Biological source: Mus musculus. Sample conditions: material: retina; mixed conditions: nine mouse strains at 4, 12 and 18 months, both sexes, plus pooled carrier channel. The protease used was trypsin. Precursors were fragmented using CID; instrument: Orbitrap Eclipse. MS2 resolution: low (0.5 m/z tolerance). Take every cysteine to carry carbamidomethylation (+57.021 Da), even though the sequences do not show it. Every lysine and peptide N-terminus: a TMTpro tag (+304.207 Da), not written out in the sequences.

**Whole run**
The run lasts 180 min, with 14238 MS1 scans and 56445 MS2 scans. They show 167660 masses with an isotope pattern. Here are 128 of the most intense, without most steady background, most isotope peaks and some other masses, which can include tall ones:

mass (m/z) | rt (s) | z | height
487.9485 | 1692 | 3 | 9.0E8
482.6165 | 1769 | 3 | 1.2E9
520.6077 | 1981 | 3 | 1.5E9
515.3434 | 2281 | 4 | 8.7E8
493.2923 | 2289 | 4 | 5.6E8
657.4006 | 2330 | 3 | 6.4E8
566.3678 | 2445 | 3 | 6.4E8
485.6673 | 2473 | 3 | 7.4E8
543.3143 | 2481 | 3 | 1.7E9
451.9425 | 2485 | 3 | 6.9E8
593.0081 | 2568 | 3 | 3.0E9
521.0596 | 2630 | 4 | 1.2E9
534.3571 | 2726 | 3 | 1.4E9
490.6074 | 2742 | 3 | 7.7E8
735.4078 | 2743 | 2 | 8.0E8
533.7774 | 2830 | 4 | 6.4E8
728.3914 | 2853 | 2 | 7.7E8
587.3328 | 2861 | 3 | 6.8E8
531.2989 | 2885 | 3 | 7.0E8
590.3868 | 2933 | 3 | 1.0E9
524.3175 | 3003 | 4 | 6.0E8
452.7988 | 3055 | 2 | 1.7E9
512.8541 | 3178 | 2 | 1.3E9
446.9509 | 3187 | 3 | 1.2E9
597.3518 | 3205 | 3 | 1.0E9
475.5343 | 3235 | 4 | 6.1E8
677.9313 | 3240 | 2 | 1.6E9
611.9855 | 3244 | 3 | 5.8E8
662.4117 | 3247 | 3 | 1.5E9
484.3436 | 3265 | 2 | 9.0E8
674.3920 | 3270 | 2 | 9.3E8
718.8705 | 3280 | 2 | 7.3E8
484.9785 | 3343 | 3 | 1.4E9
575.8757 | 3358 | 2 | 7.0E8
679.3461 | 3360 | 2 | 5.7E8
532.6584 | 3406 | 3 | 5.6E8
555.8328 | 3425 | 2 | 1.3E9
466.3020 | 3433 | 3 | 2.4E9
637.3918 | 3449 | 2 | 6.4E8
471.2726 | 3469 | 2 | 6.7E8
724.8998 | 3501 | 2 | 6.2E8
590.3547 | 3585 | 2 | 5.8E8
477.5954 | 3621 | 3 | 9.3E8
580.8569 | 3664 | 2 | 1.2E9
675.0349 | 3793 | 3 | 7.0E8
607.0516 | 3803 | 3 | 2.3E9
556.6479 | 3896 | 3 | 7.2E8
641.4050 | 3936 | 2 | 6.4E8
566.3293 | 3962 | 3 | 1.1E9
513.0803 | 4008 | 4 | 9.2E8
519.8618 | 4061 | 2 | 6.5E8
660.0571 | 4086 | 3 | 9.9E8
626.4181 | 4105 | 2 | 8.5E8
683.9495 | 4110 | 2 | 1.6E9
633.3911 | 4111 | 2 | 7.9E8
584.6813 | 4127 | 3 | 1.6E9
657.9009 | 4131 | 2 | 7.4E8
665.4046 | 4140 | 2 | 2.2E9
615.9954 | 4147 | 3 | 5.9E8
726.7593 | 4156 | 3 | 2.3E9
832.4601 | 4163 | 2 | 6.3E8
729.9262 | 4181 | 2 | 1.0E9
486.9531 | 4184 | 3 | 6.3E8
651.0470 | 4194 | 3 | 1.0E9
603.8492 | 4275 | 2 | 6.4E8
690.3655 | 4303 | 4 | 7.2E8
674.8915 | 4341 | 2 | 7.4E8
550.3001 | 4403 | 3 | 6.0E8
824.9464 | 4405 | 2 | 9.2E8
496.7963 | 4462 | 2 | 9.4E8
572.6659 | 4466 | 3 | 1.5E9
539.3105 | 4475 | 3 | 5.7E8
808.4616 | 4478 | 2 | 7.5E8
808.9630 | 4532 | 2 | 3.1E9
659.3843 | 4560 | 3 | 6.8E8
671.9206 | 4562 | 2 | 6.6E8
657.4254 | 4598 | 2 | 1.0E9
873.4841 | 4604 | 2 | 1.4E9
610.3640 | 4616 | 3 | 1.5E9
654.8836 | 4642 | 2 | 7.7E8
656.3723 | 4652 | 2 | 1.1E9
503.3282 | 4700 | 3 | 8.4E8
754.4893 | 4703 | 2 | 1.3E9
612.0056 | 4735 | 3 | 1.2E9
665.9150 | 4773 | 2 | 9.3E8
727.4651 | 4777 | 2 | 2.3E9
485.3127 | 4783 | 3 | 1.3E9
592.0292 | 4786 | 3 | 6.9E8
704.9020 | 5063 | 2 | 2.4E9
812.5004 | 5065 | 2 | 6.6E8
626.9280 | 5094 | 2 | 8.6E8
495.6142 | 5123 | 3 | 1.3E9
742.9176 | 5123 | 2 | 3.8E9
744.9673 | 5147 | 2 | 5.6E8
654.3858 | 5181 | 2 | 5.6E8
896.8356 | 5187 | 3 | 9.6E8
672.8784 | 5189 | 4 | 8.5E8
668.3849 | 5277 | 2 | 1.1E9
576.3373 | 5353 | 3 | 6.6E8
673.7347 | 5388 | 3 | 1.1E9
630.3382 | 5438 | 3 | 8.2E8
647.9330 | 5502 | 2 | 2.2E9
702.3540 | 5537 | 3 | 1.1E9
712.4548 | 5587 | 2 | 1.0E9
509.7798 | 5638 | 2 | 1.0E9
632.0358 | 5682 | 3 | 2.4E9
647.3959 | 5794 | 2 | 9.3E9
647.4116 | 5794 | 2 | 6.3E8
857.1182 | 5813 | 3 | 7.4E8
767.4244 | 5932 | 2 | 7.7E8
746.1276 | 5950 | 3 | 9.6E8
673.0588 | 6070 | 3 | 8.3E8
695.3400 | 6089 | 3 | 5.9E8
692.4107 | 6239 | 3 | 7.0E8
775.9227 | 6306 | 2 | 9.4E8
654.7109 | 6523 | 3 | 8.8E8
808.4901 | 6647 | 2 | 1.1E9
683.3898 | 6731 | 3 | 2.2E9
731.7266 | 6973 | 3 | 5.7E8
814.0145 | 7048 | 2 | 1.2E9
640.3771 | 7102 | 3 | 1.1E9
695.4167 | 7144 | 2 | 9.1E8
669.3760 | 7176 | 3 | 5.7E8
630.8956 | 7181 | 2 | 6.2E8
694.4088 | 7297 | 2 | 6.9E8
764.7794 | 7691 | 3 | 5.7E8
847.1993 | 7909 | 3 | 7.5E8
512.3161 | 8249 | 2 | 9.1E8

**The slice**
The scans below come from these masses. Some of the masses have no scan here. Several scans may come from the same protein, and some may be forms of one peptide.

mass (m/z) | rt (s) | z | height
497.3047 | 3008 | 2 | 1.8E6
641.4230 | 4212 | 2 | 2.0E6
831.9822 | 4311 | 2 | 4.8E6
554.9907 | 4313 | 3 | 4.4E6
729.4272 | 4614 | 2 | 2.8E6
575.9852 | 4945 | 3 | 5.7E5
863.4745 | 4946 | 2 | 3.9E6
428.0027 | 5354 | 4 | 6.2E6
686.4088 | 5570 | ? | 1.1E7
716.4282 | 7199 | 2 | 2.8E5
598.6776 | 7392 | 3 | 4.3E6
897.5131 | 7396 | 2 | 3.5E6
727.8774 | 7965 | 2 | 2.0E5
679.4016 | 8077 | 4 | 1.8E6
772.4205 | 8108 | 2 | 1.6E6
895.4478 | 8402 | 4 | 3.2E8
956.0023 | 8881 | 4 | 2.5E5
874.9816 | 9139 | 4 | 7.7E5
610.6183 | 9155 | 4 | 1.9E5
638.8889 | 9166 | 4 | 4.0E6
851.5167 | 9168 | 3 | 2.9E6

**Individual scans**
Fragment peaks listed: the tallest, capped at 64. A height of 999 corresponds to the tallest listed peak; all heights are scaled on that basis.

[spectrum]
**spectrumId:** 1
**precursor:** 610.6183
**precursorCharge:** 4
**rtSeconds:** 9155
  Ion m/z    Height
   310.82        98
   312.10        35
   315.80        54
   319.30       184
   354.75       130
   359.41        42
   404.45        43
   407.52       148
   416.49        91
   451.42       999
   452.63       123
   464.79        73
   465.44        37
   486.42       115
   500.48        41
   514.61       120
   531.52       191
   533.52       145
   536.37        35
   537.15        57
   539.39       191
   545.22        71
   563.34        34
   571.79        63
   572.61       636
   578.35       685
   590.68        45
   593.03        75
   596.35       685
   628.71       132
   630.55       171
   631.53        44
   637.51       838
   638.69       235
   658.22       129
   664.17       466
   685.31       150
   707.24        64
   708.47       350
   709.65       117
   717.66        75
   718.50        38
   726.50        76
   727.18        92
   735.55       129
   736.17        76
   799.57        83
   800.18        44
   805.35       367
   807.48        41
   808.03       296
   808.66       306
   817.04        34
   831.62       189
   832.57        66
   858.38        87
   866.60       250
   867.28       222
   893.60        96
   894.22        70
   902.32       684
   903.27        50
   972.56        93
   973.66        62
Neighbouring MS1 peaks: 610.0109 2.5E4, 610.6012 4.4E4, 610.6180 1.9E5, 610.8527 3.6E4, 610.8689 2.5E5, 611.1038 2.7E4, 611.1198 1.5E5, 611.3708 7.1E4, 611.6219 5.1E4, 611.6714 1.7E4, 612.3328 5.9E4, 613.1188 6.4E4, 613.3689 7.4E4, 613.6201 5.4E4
Rank 1: LIVSNPVDILTYVAWK - almost certain
Protein: L-lactate dehydrogenase A chain (Ldha, P06151)
Annotated peaks: 319.30 = y2^2 | 404.45 = y4^2 | 416.49 = b5^2 | 451.42 = y1 | 514.61 = b7^2 | 531.52 = b2 | 536.37 = y6^2 | 593.03 = y7^2 | 628.71 = b9^2 | 630.55 = b3 | 631.53 = b3 M+1 | 637.51 = y2 | 638.69 = y2 M+1 | 685.31 = b10^2 | 707.24 = y9^2 | 708.47 = y3 | 709.65 = y3 M+1 | 717.66 = b4 | 718.50 = b4 M+1 | 726.50 = b11-H2O^2 | 735.55 = b11^2 | 805.35 = y11^2 | 808.03 = b12-H2O^2 | 817.04 = b12^2 | 831.62 = b5 | 832.57 = b5 M+1 | 866.60 = b13^2 | 902.32 = b14^2

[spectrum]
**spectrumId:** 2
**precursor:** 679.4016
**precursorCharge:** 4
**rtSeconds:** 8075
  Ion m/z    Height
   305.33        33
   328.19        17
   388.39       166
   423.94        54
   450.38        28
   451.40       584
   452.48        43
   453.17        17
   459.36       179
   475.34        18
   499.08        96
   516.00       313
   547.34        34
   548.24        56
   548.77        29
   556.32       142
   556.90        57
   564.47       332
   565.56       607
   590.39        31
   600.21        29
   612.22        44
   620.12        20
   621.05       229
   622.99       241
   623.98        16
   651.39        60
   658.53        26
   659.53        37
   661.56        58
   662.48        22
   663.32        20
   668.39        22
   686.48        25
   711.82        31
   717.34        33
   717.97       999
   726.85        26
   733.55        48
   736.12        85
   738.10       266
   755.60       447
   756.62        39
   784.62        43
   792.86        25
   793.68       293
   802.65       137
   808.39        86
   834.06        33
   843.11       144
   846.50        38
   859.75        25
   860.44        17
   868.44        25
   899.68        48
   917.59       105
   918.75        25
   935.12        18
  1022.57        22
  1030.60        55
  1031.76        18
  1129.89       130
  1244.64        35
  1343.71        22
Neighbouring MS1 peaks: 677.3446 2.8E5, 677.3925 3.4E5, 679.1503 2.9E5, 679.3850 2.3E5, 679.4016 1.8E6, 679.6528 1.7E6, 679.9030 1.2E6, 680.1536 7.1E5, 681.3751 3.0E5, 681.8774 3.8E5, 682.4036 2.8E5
Rank 1: LADELALVDVMEDKLK - almost certain
Protein: L-lactate dehydrogenase A chain (Ldha, P06151)
Annotated peaks: 451.40 = y1 | 452.48 = y1 M+1 | 459.36 = b6^2 | 499.08 = y3^2 | 516.00 = b7^2 | 564.47 = y2 | 565.56 = b8^2 | 621.05 = y5^2 | 622.99 = b9^2 | 686.48 = y6^2 | 733.55 = b4 | 736.12 = y7^2 | 738.10 = b11^2 | 784.62 = y8-H2O^2 | 793.68 = y8^2 or b12-H2O^2 | 802.65 = b12^2 | 834.06 = y9-H2O^2 | 843.11 = y9^2 | 846.50 = b5 | 917.59 = b6 | 918.75 = b6 M+1 | 1030.60 = b7 | 1031.76 = b7 M+1 | 1129.89 = b8 | 1244.64 = b9 | 1343.71 = b10

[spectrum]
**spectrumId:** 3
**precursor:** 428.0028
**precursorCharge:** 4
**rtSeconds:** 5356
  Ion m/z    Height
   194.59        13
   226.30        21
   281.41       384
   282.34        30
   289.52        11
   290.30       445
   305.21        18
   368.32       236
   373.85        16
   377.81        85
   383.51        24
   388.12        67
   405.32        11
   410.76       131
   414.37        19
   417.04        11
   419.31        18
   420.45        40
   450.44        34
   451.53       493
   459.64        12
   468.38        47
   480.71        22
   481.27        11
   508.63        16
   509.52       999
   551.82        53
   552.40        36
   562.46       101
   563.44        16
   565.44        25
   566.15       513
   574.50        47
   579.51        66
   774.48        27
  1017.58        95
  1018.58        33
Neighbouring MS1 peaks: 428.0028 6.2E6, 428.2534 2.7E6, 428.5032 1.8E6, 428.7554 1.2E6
Rank 1: SAD(-18.01)TLWGIQK - about even; S(-18.01)ADTLWGIQK - less likely; SADT(-18.01)LWGIQK - less likely
These differ only in where the modification sits.
Protein: L-lactate dehydrogenase A chain (Ldha, P06151)
Annotated peaks (top candidate): 226.30 = y1^2 | 290.30 = y2^2 | 388.12 = b5^2 | 451.53 = y1 | 468.38 = y5^2 | 480.71 = b6^2 | 509.52 = b7^2 | 562.46 = y2-NH3 | 563.44 = y2-NH3 M+1 | 566.15 = b8^2 | 579.51 = y2 | 774.48 = b5 | 1017.58 = b7 | 1018.58 = b7 M+1

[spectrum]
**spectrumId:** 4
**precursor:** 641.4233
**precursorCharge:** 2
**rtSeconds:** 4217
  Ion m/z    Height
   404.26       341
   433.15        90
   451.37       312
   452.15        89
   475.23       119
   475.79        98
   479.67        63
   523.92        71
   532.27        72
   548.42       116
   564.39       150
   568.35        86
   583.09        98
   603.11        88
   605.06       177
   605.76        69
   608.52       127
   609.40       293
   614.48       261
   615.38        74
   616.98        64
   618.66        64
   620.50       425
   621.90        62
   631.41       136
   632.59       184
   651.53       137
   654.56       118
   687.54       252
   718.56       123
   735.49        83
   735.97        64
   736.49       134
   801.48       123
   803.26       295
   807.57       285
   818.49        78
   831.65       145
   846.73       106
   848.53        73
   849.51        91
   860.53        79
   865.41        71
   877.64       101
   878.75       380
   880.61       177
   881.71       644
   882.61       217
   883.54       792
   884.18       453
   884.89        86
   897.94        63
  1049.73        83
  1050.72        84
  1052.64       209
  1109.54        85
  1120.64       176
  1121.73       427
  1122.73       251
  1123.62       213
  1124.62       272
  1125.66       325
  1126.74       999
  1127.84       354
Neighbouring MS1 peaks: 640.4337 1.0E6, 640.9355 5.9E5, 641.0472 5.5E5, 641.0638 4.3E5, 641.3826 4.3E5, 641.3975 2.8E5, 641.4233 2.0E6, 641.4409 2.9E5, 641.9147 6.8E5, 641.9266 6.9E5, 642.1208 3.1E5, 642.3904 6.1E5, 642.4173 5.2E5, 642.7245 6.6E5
Rank 1: VAGVSLK - more likely than not
Protein: L-lactate dehydrogenase A chain (Ldha, P06151), if the peptide is right
Annotated peaks: 404.26 = b1 | 451.37 = y1 | 475.23 = b2 | 532.27 = b3 | 564.39 = y2 | 631.41 = b4 | 632.59 = precursor-H2O^2 | 651.53 = y3 | 718.56 = b5 | 807.57 = y5 | 831.65 = b6 | 860.53 = y6-H2O | 878.75 = y6

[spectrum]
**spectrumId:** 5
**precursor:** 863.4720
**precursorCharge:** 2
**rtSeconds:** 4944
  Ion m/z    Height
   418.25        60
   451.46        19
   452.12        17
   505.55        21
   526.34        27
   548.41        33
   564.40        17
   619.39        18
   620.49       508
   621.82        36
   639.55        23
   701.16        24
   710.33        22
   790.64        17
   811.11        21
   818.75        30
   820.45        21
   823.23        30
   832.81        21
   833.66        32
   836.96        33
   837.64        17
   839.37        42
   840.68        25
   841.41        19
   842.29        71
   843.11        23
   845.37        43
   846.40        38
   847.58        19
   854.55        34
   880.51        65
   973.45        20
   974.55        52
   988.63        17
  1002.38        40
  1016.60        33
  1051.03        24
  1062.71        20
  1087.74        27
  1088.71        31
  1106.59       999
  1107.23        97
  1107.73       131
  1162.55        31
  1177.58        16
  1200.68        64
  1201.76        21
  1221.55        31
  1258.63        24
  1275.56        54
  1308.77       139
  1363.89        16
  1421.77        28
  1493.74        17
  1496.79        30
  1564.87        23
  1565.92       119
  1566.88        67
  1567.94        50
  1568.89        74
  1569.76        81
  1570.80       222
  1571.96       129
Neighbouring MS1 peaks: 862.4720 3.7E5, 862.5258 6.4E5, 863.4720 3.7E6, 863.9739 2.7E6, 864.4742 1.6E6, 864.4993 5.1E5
Rank 1: LSDPEGAIIYTSR - almost certain
Protein: Phosphoribosylformylglycinamidine synthase (Pfas, Q5SUR0)
Annotated peaks: 418.25 = b1 | 526.34 = y4 | 620.49 = b3 | 854.55 = precursor-H2O^2 | 880.51 = y8 | 974.55 = b7 | 1087.74 = b8 | 1088.71 = y10-H2O | 1106.59 = y10 | 1200.68 = b9 | 1201.76 = b9 M+1 | 1221.55 = y11 | 1308.77 = y12

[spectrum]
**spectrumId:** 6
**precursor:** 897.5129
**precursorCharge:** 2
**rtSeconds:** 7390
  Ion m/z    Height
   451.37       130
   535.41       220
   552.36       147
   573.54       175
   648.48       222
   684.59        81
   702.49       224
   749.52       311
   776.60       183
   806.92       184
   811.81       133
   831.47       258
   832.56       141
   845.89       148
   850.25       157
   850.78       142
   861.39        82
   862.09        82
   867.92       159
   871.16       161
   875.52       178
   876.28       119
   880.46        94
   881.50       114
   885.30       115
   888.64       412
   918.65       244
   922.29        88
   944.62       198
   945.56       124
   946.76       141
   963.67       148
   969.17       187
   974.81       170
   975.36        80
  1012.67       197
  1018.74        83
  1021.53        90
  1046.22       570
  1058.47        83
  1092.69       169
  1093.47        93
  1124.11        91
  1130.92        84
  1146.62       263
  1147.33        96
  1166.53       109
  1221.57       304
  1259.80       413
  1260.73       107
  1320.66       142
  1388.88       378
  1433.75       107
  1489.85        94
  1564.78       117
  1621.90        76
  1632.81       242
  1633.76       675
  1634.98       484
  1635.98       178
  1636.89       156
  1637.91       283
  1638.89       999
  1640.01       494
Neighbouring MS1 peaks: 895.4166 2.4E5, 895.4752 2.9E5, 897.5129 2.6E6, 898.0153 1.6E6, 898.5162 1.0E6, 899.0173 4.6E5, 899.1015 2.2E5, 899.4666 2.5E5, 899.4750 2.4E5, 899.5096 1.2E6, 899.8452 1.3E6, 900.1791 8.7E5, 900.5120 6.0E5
Rank 1: TELTTLEEVLSVR - almost certain
Protein: Protein tweety homolog 1 (Ttyh1, Q9D3A9)
Annotated peaks: 535.41 = b2 | 573.54 = y5 | 648.48 = b3 | 702.49 = y6 | 749.52 = b4 | 831.47 = y7 | 888.64 = precursor-H2O^2 | 944.62 = y8 | 945.56 = y8 M+1 | 963.67 = b6 | 1092.69 = b7 | 1146.62 = y10 | 1221.57 = b8 | 1259.80 = y11 | 1260.73 = y11 M+1 | 1320.66 = b9 | 1388.88 = y12 | 1433.75 = b10

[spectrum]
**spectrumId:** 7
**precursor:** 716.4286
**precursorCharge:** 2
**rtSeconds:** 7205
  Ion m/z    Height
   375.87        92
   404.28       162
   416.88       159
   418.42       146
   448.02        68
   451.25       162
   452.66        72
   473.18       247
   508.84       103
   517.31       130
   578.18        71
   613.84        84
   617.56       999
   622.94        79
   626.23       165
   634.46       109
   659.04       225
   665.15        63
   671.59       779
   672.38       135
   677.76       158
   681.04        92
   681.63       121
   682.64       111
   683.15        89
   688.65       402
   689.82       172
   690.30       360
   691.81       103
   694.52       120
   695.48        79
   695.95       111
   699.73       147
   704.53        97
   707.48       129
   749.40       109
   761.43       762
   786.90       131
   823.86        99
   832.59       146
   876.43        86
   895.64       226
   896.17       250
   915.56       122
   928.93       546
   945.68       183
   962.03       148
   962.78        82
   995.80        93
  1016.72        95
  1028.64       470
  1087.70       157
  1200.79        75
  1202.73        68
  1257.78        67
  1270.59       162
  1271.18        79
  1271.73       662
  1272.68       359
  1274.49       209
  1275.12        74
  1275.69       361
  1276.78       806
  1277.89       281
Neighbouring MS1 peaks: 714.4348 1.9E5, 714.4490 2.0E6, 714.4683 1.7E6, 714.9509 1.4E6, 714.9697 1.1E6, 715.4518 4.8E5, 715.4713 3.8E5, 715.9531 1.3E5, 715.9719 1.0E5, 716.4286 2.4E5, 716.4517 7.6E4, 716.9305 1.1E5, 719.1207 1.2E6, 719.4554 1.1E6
Rank 1: VLEDALAAIGR - almost certain
Protein: Death domain-containing membrane protein NRADD (Nradd, Q8CJ26)
Annotated peaks: 404.28 = b1 | 517.31 = b2 | 671.59 = y7 | 707.48 = precursor-H2O^2 | 761.43 = b4 | 832.59 = b5 | 915.56 = y9 | 945.68 = b6 | 1016.72 = b7 | 1028.64 = y10 | 1087.70 = b8 | 1200.79 = b9 | 1257.78 = b10

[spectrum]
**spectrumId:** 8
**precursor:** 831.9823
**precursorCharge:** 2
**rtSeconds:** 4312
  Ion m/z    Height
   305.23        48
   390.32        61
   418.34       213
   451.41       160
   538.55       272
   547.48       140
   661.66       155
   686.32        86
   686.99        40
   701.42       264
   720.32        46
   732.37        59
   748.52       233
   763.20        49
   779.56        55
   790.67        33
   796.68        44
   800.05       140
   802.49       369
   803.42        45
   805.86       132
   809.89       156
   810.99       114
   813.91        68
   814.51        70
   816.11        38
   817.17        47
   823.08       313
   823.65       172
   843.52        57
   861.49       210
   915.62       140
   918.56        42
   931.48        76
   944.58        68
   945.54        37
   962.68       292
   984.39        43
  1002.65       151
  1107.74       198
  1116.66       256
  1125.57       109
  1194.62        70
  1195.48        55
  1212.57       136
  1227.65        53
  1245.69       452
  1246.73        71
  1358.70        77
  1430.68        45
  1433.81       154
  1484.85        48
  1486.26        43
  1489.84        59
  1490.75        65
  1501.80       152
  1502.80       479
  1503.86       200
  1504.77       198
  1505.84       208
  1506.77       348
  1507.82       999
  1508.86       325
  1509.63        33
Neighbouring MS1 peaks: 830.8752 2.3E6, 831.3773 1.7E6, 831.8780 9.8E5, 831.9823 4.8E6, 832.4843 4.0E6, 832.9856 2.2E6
Rank 1: IENSLTYSK - almost certain
Protein: ELMO domain-containing protein 2 (Elmod2, Q8BGF6)
Annotated peaks: 390.32 = a1 | 418.34 = b1 | 451.41 = y1 | 538.55 = y2 | 547.48 = b2 | 701.42 = y3 | 748.52 = b4 | 802.49 = y4 | 803.42 = y4 M+1 | 823.08 = precursor-H2O^2 | 843.52 = b5-H2O | 861.49 = b5 | 915.62 = y5 | 944.58 = b6-H2O | 962.68 = b6 | 1002.65 = y6 | 1107.74 = b7-H2O | 1116.66 = y7 | 1125.57 = b7 | 1194.62 = b8-H2O | 1195.48 = b8-H2O M+1 | 1212.57 = b8 | 1227.65 = y8-H2O | 1245.69 = y8 | 1246.73 = y8 M+1

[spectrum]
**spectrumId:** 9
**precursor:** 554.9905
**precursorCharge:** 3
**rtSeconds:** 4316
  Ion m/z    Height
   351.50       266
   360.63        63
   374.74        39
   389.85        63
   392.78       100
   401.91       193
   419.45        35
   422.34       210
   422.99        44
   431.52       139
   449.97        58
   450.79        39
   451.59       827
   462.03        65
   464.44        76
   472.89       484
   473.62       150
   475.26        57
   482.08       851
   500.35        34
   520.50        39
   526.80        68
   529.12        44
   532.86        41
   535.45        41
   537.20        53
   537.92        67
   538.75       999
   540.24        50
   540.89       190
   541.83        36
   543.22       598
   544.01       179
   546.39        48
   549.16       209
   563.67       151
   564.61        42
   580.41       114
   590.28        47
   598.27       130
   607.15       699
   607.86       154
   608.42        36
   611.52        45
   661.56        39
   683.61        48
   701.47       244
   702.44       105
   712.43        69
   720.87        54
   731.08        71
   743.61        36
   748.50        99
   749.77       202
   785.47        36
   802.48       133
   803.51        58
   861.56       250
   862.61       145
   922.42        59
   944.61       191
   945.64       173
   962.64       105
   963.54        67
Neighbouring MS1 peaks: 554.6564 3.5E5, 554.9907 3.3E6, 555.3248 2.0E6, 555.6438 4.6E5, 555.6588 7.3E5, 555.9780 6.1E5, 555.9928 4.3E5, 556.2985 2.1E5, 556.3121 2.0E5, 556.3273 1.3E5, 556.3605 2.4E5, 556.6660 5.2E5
Same neutral mass as scan 8, at another charge and at about the same time. Shared peaks include that scan's b4, b5, b6, y3 and y4.
Rank 1: IENSLTYSK - almost certain
Protein: ELMO domain-containing protein 2 (Elmod2, Q8BGF6)
Annotated peaks: 351.50 = y3^2 | 374.74 = b4^2 | 392.78 = y4-H2O^2 | 401.91 = y4^2 | 422.34 = b5-H2O^2 | 431.52 = b5^2 | 472.89 = b6-H2O^2 | 482.08 = b6^2 | 549.16 = precursor-H2O^3 | 563.67 = b7^2 | 607.15 = b8^2 | 661.56 = b3 | 701.47 = y3 | 702.44 = y3 M+1 | 748.50 = b4 | 802.48 = y4 | 803.51 = y4 M+1 | 861.56 = b5 | 862.61 = b5 M+1 | 944.61 = b6-H2O | 962.64 = b6 | 963.54 = b6 M+1

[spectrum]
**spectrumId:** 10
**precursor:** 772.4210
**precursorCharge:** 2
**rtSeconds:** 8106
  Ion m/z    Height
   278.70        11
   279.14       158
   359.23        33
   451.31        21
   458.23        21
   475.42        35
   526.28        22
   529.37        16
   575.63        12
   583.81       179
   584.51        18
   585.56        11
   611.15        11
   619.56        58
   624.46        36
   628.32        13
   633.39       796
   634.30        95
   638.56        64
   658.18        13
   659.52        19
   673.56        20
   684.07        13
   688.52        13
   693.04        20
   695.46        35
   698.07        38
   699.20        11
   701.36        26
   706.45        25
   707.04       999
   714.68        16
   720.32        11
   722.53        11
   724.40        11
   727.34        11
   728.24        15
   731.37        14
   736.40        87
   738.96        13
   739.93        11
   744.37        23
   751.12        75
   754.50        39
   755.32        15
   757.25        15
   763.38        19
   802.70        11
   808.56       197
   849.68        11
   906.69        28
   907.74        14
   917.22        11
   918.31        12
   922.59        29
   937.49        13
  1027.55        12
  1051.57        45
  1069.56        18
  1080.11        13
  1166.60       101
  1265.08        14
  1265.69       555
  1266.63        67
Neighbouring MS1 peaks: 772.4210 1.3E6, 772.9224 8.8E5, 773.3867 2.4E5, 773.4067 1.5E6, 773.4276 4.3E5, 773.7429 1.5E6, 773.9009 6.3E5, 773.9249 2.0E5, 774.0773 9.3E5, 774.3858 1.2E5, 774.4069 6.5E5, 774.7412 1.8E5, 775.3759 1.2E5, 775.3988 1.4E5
Rank 1: GLYGINEDVFL - almost certain
Protein: L-lactate dehydrogenase A chain (Ldha, P06151)
Annotated peaks: 279.14 = y2 | 475.42 = b2 | 638.56 = b3 | 695.46 = b4 | 736.40 = y6 | 808.56 = b5 | 922.59 = b6 | 1166.60 = b8 | 1265.69 = b9 | 1266.63 = b9 M+1

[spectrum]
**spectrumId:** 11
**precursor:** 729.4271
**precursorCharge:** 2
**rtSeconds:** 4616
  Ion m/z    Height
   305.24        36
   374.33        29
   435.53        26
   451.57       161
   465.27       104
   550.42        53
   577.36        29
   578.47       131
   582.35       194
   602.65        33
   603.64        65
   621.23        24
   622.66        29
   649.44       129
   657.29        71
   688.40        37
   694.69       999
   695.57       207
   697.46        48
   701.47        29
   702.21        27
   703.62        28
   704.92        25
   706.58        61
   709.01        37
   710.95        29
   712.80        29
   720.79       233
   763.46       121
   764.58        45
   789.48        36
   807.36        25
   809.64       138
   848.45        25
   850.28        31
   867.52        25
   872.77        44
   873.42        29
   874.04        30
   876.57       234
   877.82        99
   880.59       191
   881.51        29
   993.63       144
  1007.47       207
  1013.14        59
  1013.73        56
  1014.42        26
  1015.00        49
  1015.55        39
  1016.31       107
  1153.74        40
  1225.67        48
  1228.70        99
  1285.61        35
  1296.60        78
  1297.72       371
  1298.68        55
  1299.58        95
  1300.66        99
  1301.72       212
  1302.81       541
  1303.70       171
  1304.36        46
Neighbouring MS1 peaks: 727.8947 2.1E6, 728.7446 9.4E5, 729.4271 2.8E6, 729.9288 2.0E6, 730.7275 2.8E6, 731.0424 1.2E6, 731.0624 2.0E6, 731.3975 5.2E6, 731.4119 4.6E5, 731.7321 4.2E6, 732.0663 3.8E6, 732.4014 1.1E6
Rank 1: CIANIMK - almost certain
Protein: ELMO domain-containing protein 2 (Elmod2, Q8BGF6)
Annotated peaks: 451.57 = y1 | 465.27 = b1 | 550.42 = a2 | 578.47 = b2 | 582.35 = y2 | 649.44 = b3 | 720.79 = precursor-H2O^2 | 763.46 = b4 | 764.58 = b4 M+1 | 809.64 = y4 | 876.57 = b5 | 880.59 = y5 | 881.51 = y5 M+1 | 993.63 = y6 | 1007.47 = b6

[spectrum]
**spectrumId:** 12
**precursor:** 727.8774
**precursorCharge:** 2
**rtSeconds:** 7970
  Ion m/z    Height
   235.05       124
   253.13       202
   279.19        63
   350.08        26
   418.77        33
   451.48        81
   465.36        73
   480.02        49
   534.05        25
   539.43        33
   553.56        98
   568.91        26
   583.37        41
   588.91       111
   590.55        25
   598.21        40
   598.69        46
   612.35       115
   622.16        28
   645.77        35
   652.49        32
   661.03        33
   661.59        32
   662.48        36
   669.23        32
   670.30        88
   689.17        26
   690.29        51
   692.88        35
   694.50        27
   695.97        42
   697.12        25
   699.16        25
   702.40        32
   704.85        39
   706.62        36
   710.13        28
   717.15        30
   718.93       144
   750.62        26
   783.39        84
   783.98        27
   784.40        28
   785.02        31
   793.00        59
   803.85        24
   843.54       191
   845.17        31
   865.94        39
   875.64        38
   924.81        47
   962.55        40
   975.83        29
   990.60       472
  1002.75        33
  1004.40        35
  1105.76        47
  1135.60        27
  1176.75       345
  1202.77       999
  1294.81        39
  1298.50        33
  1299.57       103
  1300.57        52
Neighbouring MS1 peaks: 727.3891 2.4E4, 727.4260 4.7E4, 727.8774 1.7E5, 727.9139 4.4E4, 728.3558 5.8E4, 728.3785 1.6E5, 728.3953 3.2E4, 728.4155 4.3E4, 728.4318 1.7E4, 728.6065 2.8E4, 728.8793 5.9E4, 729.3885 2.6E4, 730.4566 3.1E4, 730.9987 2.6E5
Rank 1: MFFLFPDPH - highly likely
Protein: tRNA (guanine-N(7)-)-methyltransferase (Mettl1, Q9Z120)
Annotated peaks: 235.05 = y2-H2O | 253.13 = y2 | 465.36 = y4 | 583.37 = b2 | 612.35 = y5 | 702.40 = a3 | 718.93 = precursor-H2O^2 | 843.54 = b4 | 990.60 = b5 | 1202.77 = b7 | 1299.57 = b8 | 1300.57 = b8 M+1

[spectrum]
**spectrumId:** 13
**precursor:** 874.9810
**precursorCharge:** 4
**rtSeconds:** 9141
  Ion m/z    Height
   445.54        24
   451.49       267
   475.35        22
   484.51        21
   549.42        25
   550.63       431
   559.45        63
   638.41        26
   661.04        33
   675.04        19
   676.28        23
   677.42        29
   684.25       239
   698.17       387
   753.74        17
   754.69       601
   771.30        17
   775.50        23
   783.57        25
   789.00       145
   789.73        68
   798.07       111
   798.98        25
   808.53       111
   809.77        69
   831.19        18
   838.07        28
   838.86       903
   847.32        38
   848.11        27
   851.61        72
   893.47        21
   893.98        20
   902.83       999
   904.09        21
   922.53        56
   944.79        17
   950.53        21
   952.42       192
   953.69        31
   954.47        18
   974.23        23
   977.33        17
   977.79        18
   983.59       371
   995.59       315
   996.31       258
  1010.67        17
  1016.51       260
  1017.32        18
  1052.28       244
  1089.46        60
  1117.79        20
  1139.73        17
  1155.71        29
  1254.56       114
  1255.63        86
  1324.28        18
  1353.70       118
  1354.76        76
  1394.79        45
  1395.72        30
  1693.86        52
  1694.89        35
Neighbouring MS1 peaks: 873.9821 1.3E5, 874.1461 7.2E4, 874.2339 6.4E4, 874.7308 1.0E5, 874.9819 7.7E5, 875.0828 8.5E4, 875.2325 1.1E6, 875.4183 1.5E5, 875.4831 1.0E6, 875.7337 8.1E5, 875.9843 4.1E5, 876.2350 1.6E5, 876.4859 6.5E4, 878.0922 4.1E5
Rank 1: GLYGINED(-18.01)VFLSVPCILGQNGISDVVK - less likely; GLYGINE(-18.01)DVFLSVPCILGQNGISDVVK - less likely
These differ only in where the modification sits.
Protein: L-lactate dehydrogenase A chain (Ldha, P06151), if the peptide is right
Annotated peaks (top candidate): 451.49 = y1 | 475.35 = b2 | 550.63 = y2 | 638.41 = b3 | 661.04 = y10^2 | 677.42 = b4-H2O | 698.17 = b10^2 | 754.69 = b11^2 | 798.07 = b12^2 | 808.53 = b5 | 838.86 = b13-H2O^2 | 851.61 = y5 | 902.83 = y14^2 | 922.53 = b6 | 952.42 = y15^2 | 995.59 = y16^2 | 1052.28 = y17^2 | 1089.46 = b17^2 | 1394.79 = b10 | 1395.72 = b10 M+1 | 1693.86 = b13 | 1694.89 = b13 M+1

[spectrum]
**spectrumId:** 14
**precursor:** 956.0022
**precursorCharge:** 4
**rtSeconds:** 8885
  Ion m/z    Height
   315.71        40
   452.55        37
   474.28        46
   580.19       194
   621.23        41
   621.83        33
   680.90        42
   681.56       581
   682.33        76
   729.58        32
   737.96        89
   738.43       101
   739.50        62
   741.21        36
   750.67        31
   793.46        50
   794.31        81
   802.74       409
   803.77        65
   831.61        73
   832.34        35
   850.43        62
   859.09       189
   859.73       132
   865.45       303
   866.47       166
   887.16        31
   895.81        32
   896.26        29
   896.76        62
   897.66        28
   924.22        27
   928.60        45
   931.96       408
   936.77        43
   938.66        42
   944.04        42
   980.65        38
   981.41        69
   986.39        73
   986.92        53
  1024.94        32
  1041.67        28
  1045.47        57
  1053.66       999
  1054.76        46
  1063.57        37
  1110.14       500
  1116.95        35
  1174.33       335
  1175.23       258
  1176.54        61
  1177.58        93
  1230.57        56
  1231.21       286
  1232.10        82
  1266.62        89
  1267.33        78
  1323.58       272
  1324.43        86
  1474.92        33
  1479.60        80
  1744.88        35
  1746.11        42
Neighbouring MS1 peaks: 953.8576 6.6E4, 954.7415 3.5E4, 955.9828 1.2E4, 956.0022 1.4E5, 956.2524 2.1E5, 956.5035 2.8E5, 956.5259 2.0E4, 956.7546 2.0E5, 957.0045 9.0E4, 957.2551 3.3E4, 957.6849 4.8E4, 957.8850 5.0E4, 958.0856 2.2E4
Rank 1: FQLGDPTLNALEIWGAEYQESNALLLRPSDR - almost certain
Protein: Phosphoribosylformylglycinamidine synthase (Pfas, Q5SUR0)
Annotated peaks: 315.71 = y5^2 | 474.28 = y4 | 580.19 = b2 | 681.56 = b10^2 | 737.96 = b11^2 | 802.74 = b12^2 | 831.61 = y14^2 | 859.09 = b13^2 | 865.45 = b5 | 866.47 = b5 M+1 | 895.81 = y15^2 | 931.96 = y16^2 | 986.39 = y26^3 | 1045.47 = b7-H2O | 1063.57 = b7 | 1174.33 = y20^2 | 1176.54 = b8 | 1230.57 = y21^2 | 1266.62 = y22^2 | 1323.58 = y23^2 | 1474.92 = b11

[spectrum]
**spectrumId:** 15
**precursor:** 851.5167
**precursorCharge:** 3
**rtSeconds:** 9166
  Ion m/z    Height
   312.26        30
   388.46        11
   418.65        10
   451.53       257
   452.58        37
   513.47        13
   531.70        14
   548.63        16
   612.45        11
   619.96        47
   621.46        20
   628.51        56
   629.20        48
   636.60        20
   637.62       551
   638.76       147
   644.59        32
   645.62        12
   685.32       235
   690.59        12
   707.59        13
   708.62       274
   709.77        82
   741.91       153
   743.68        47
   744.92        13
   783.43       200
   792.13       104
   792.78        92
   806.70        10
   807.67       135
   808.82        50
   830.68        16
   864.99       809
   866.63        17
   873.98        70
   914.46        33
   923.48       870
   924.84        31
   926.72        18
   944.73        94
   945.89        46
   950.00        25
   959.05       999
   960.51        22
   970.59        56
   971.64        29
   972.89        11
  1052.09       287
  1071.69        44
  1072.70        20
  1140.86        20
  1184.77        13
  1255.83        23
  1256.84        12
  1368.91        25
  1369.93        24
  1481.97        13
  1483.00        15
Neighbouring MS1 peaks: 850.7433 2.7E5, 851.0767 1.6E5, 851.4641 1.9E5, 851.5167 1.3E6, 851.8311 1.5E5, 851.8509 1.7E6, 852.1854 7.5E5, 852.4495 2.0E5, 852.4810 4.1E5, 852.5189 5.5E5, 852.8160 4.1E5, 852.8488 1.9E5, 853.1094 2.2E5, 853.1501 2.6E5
Compared with scan 1, the neutral mass is about 113.08 Da heavier. Shared peaks include scan 1's y1, y2 and y3. Shifted by that mass, divided by the ion's charge: scan 1's b2 to 644.59 (b3 here), b3 to 743.68 (b4 here), b5 to 944.73 (b6 here), b9^2 to 685.32 (b10^2 here), b10^2 to 741.91 (b11^2 here).
Rank 1: LLIVSNPVDILTYVAWK - almost certain
Protein: L-lactate dehydrogenase A chain (Ldha, P06151)
Annotated peaks: 451.53 = y1 | 452.58 = y1 M+1 | 628.51 = b9^2 | 637.62 = y2 | 638.76 = y2 M+1 | 644.59 = b3 | 645.62 = b3 M+1 | 685.32 = b10^2 | 708.62 = y3 | 709.77 = y3 M+1 | 741.91 = b11^2 | 743.68 = b4 | 783.43 = b12-H2O^2 | 792.13 = b12^2 | 807.67 = y4 | 808.82 = y4 M+1 | 864.99 = b13-H2O^2 | 873.98 = b13^2 | 914.46 = b14-H2O^2 | 923.48 = b14^2 | 944.73 = b6 | 945.89 = b6 M+1 | 959.05 = b15^2 | 970.59 = y5 | 971.64 = y5 M+1 | 1052.09 = b16^2 | 1071.69 = y6 | 1072.70 = y6 M+1 | 1140.86 = b8 | 1255.83 = b9 | 1256.84 = b9 M+1 | 1368.91 = b10 | 1369.93 = b10 M+1

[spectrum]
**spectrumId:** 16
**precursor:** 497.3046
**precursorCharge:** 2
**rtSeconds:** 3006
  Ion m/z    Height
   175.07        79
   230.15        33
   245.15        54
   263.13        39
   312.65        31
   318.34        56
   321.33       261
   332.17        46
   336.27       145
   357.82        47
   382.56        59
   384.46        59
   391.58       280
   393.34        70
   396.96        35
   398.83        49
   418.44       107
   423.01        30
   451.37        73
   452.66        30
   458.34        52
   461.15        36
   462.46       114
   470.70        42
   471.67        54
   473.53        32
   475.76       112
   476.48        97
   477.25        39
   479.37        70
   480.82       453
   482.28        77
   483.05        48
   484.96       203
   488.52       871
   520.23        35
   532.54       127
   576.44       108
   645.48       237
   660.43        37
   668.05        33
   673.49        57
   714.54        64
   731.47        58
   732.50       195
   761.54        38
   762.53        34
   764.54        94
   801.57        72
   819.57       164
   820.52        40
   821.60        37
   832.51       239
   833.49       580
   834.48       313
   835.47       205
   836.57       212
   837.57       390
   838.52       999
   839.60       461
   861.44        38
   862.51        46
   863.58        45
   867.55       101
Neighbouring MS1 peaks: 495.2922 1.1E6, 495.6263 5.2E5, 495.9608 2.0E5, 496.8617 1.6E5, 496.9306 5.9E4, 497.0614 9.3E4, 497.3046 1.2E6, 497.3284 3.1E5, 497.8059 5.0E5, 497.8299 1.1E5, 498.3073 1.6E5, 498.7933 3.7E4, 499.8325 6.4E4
Rank 1: IGGISSR - about even; LGGLSSR - about even
I/L variants: identical fragment masses.
Protein: Protein piccolo (Pclo, Q9QYX7)
Annotated peaks (top candidate): 245.15 = y2-NH3 | 418.44 = b1 | 462.46 = y4 | 488.52 = precursor-H2O^2 | 532.54 = b3 | 576.44 = y6 | 645.48 = b4 | 714.54 = b5-H2O | 732.50 = b5 | 801.57 = b6-H2O | 819.57 = b6 | 820.52 = b6 M+1

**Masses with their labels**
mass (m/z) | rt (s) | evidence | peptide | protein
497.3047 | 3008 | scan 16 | IGGISSR (I or L uncertain) | Pclo
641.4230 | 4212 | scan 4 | VAGVSLK (uncertain) | Ldha, if the peptide is right
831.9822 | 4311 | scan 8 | IENSLTYSK | Elmod2
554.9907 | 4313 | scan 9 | IENSLTYSK | Elmod2
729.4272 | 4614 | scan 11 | CIANIMK | Elmod2
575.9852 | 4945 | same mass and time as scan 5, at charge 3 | LSDPEGAIIYTSR | Pfas
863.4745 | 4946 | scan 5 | LSDPEGAIIYTSR | Pfas
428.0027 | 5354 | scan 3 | SAD(-18.01)TLWGIQK (site uncertain) | Ldha
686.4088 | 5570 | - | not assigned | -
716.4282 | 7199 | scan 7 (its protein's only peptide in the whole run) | VLEDALAAIGR | Nradd (rests on one peptide)
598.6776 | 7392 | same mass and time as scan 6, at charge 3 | TELTTLEEVLSVR | Ttyh1
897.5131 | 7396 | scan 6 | TELTTLEEVLSVR | Ttyh1
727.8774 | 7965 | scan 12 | MFFLFPDPH | Mettl1
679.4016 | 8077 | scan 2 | LADELALVDVMEDKLK | Ldha
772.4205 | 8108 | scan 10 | GLYGINEDVFL | Ldha
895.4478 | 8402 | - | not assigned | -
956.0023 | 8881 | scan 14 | FQLGDPTLNALEIWGAEYQESNALLLRPSDR | Pfas
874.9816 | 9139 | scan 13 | GLYGINED(-18.01)VFLSVPCILGQNGISDVVK (only a guess) | Ldha, if the peptide is right
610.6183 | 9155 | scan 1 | LIVSNPVDILTYVAWK | Ldha
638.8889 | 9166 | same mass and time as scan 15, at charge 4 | LLIVSNPVDILTYVAWK | Ldha
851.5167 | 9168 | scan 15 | LLIVSNPVDILTYVAWK | Ldha

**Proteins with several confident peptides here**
- Scans 1, 2, 3, 10 and 15: 5 peptides of L-lactate dehydrogenase A chain (Ldha, P06151). These scans cover residues 44-59, 133-149, 279-289 and 319-328 of its 332 residues. Scans 4 and 13 may belong here too.
- Scans 5 and 14: 2 peptides of Phosphoribosylformylglycinamidine synthase (Pfas, Q5SUR0). These scans cover residues 529-572 of its 1337 residues.
- Scans 8, 9 and 11: 2 peptides of ELMO domain-containing protein 2 (Elmod2, Q8BGF6). These scans cover residues 47-55 and 73-79 of its 293 residues.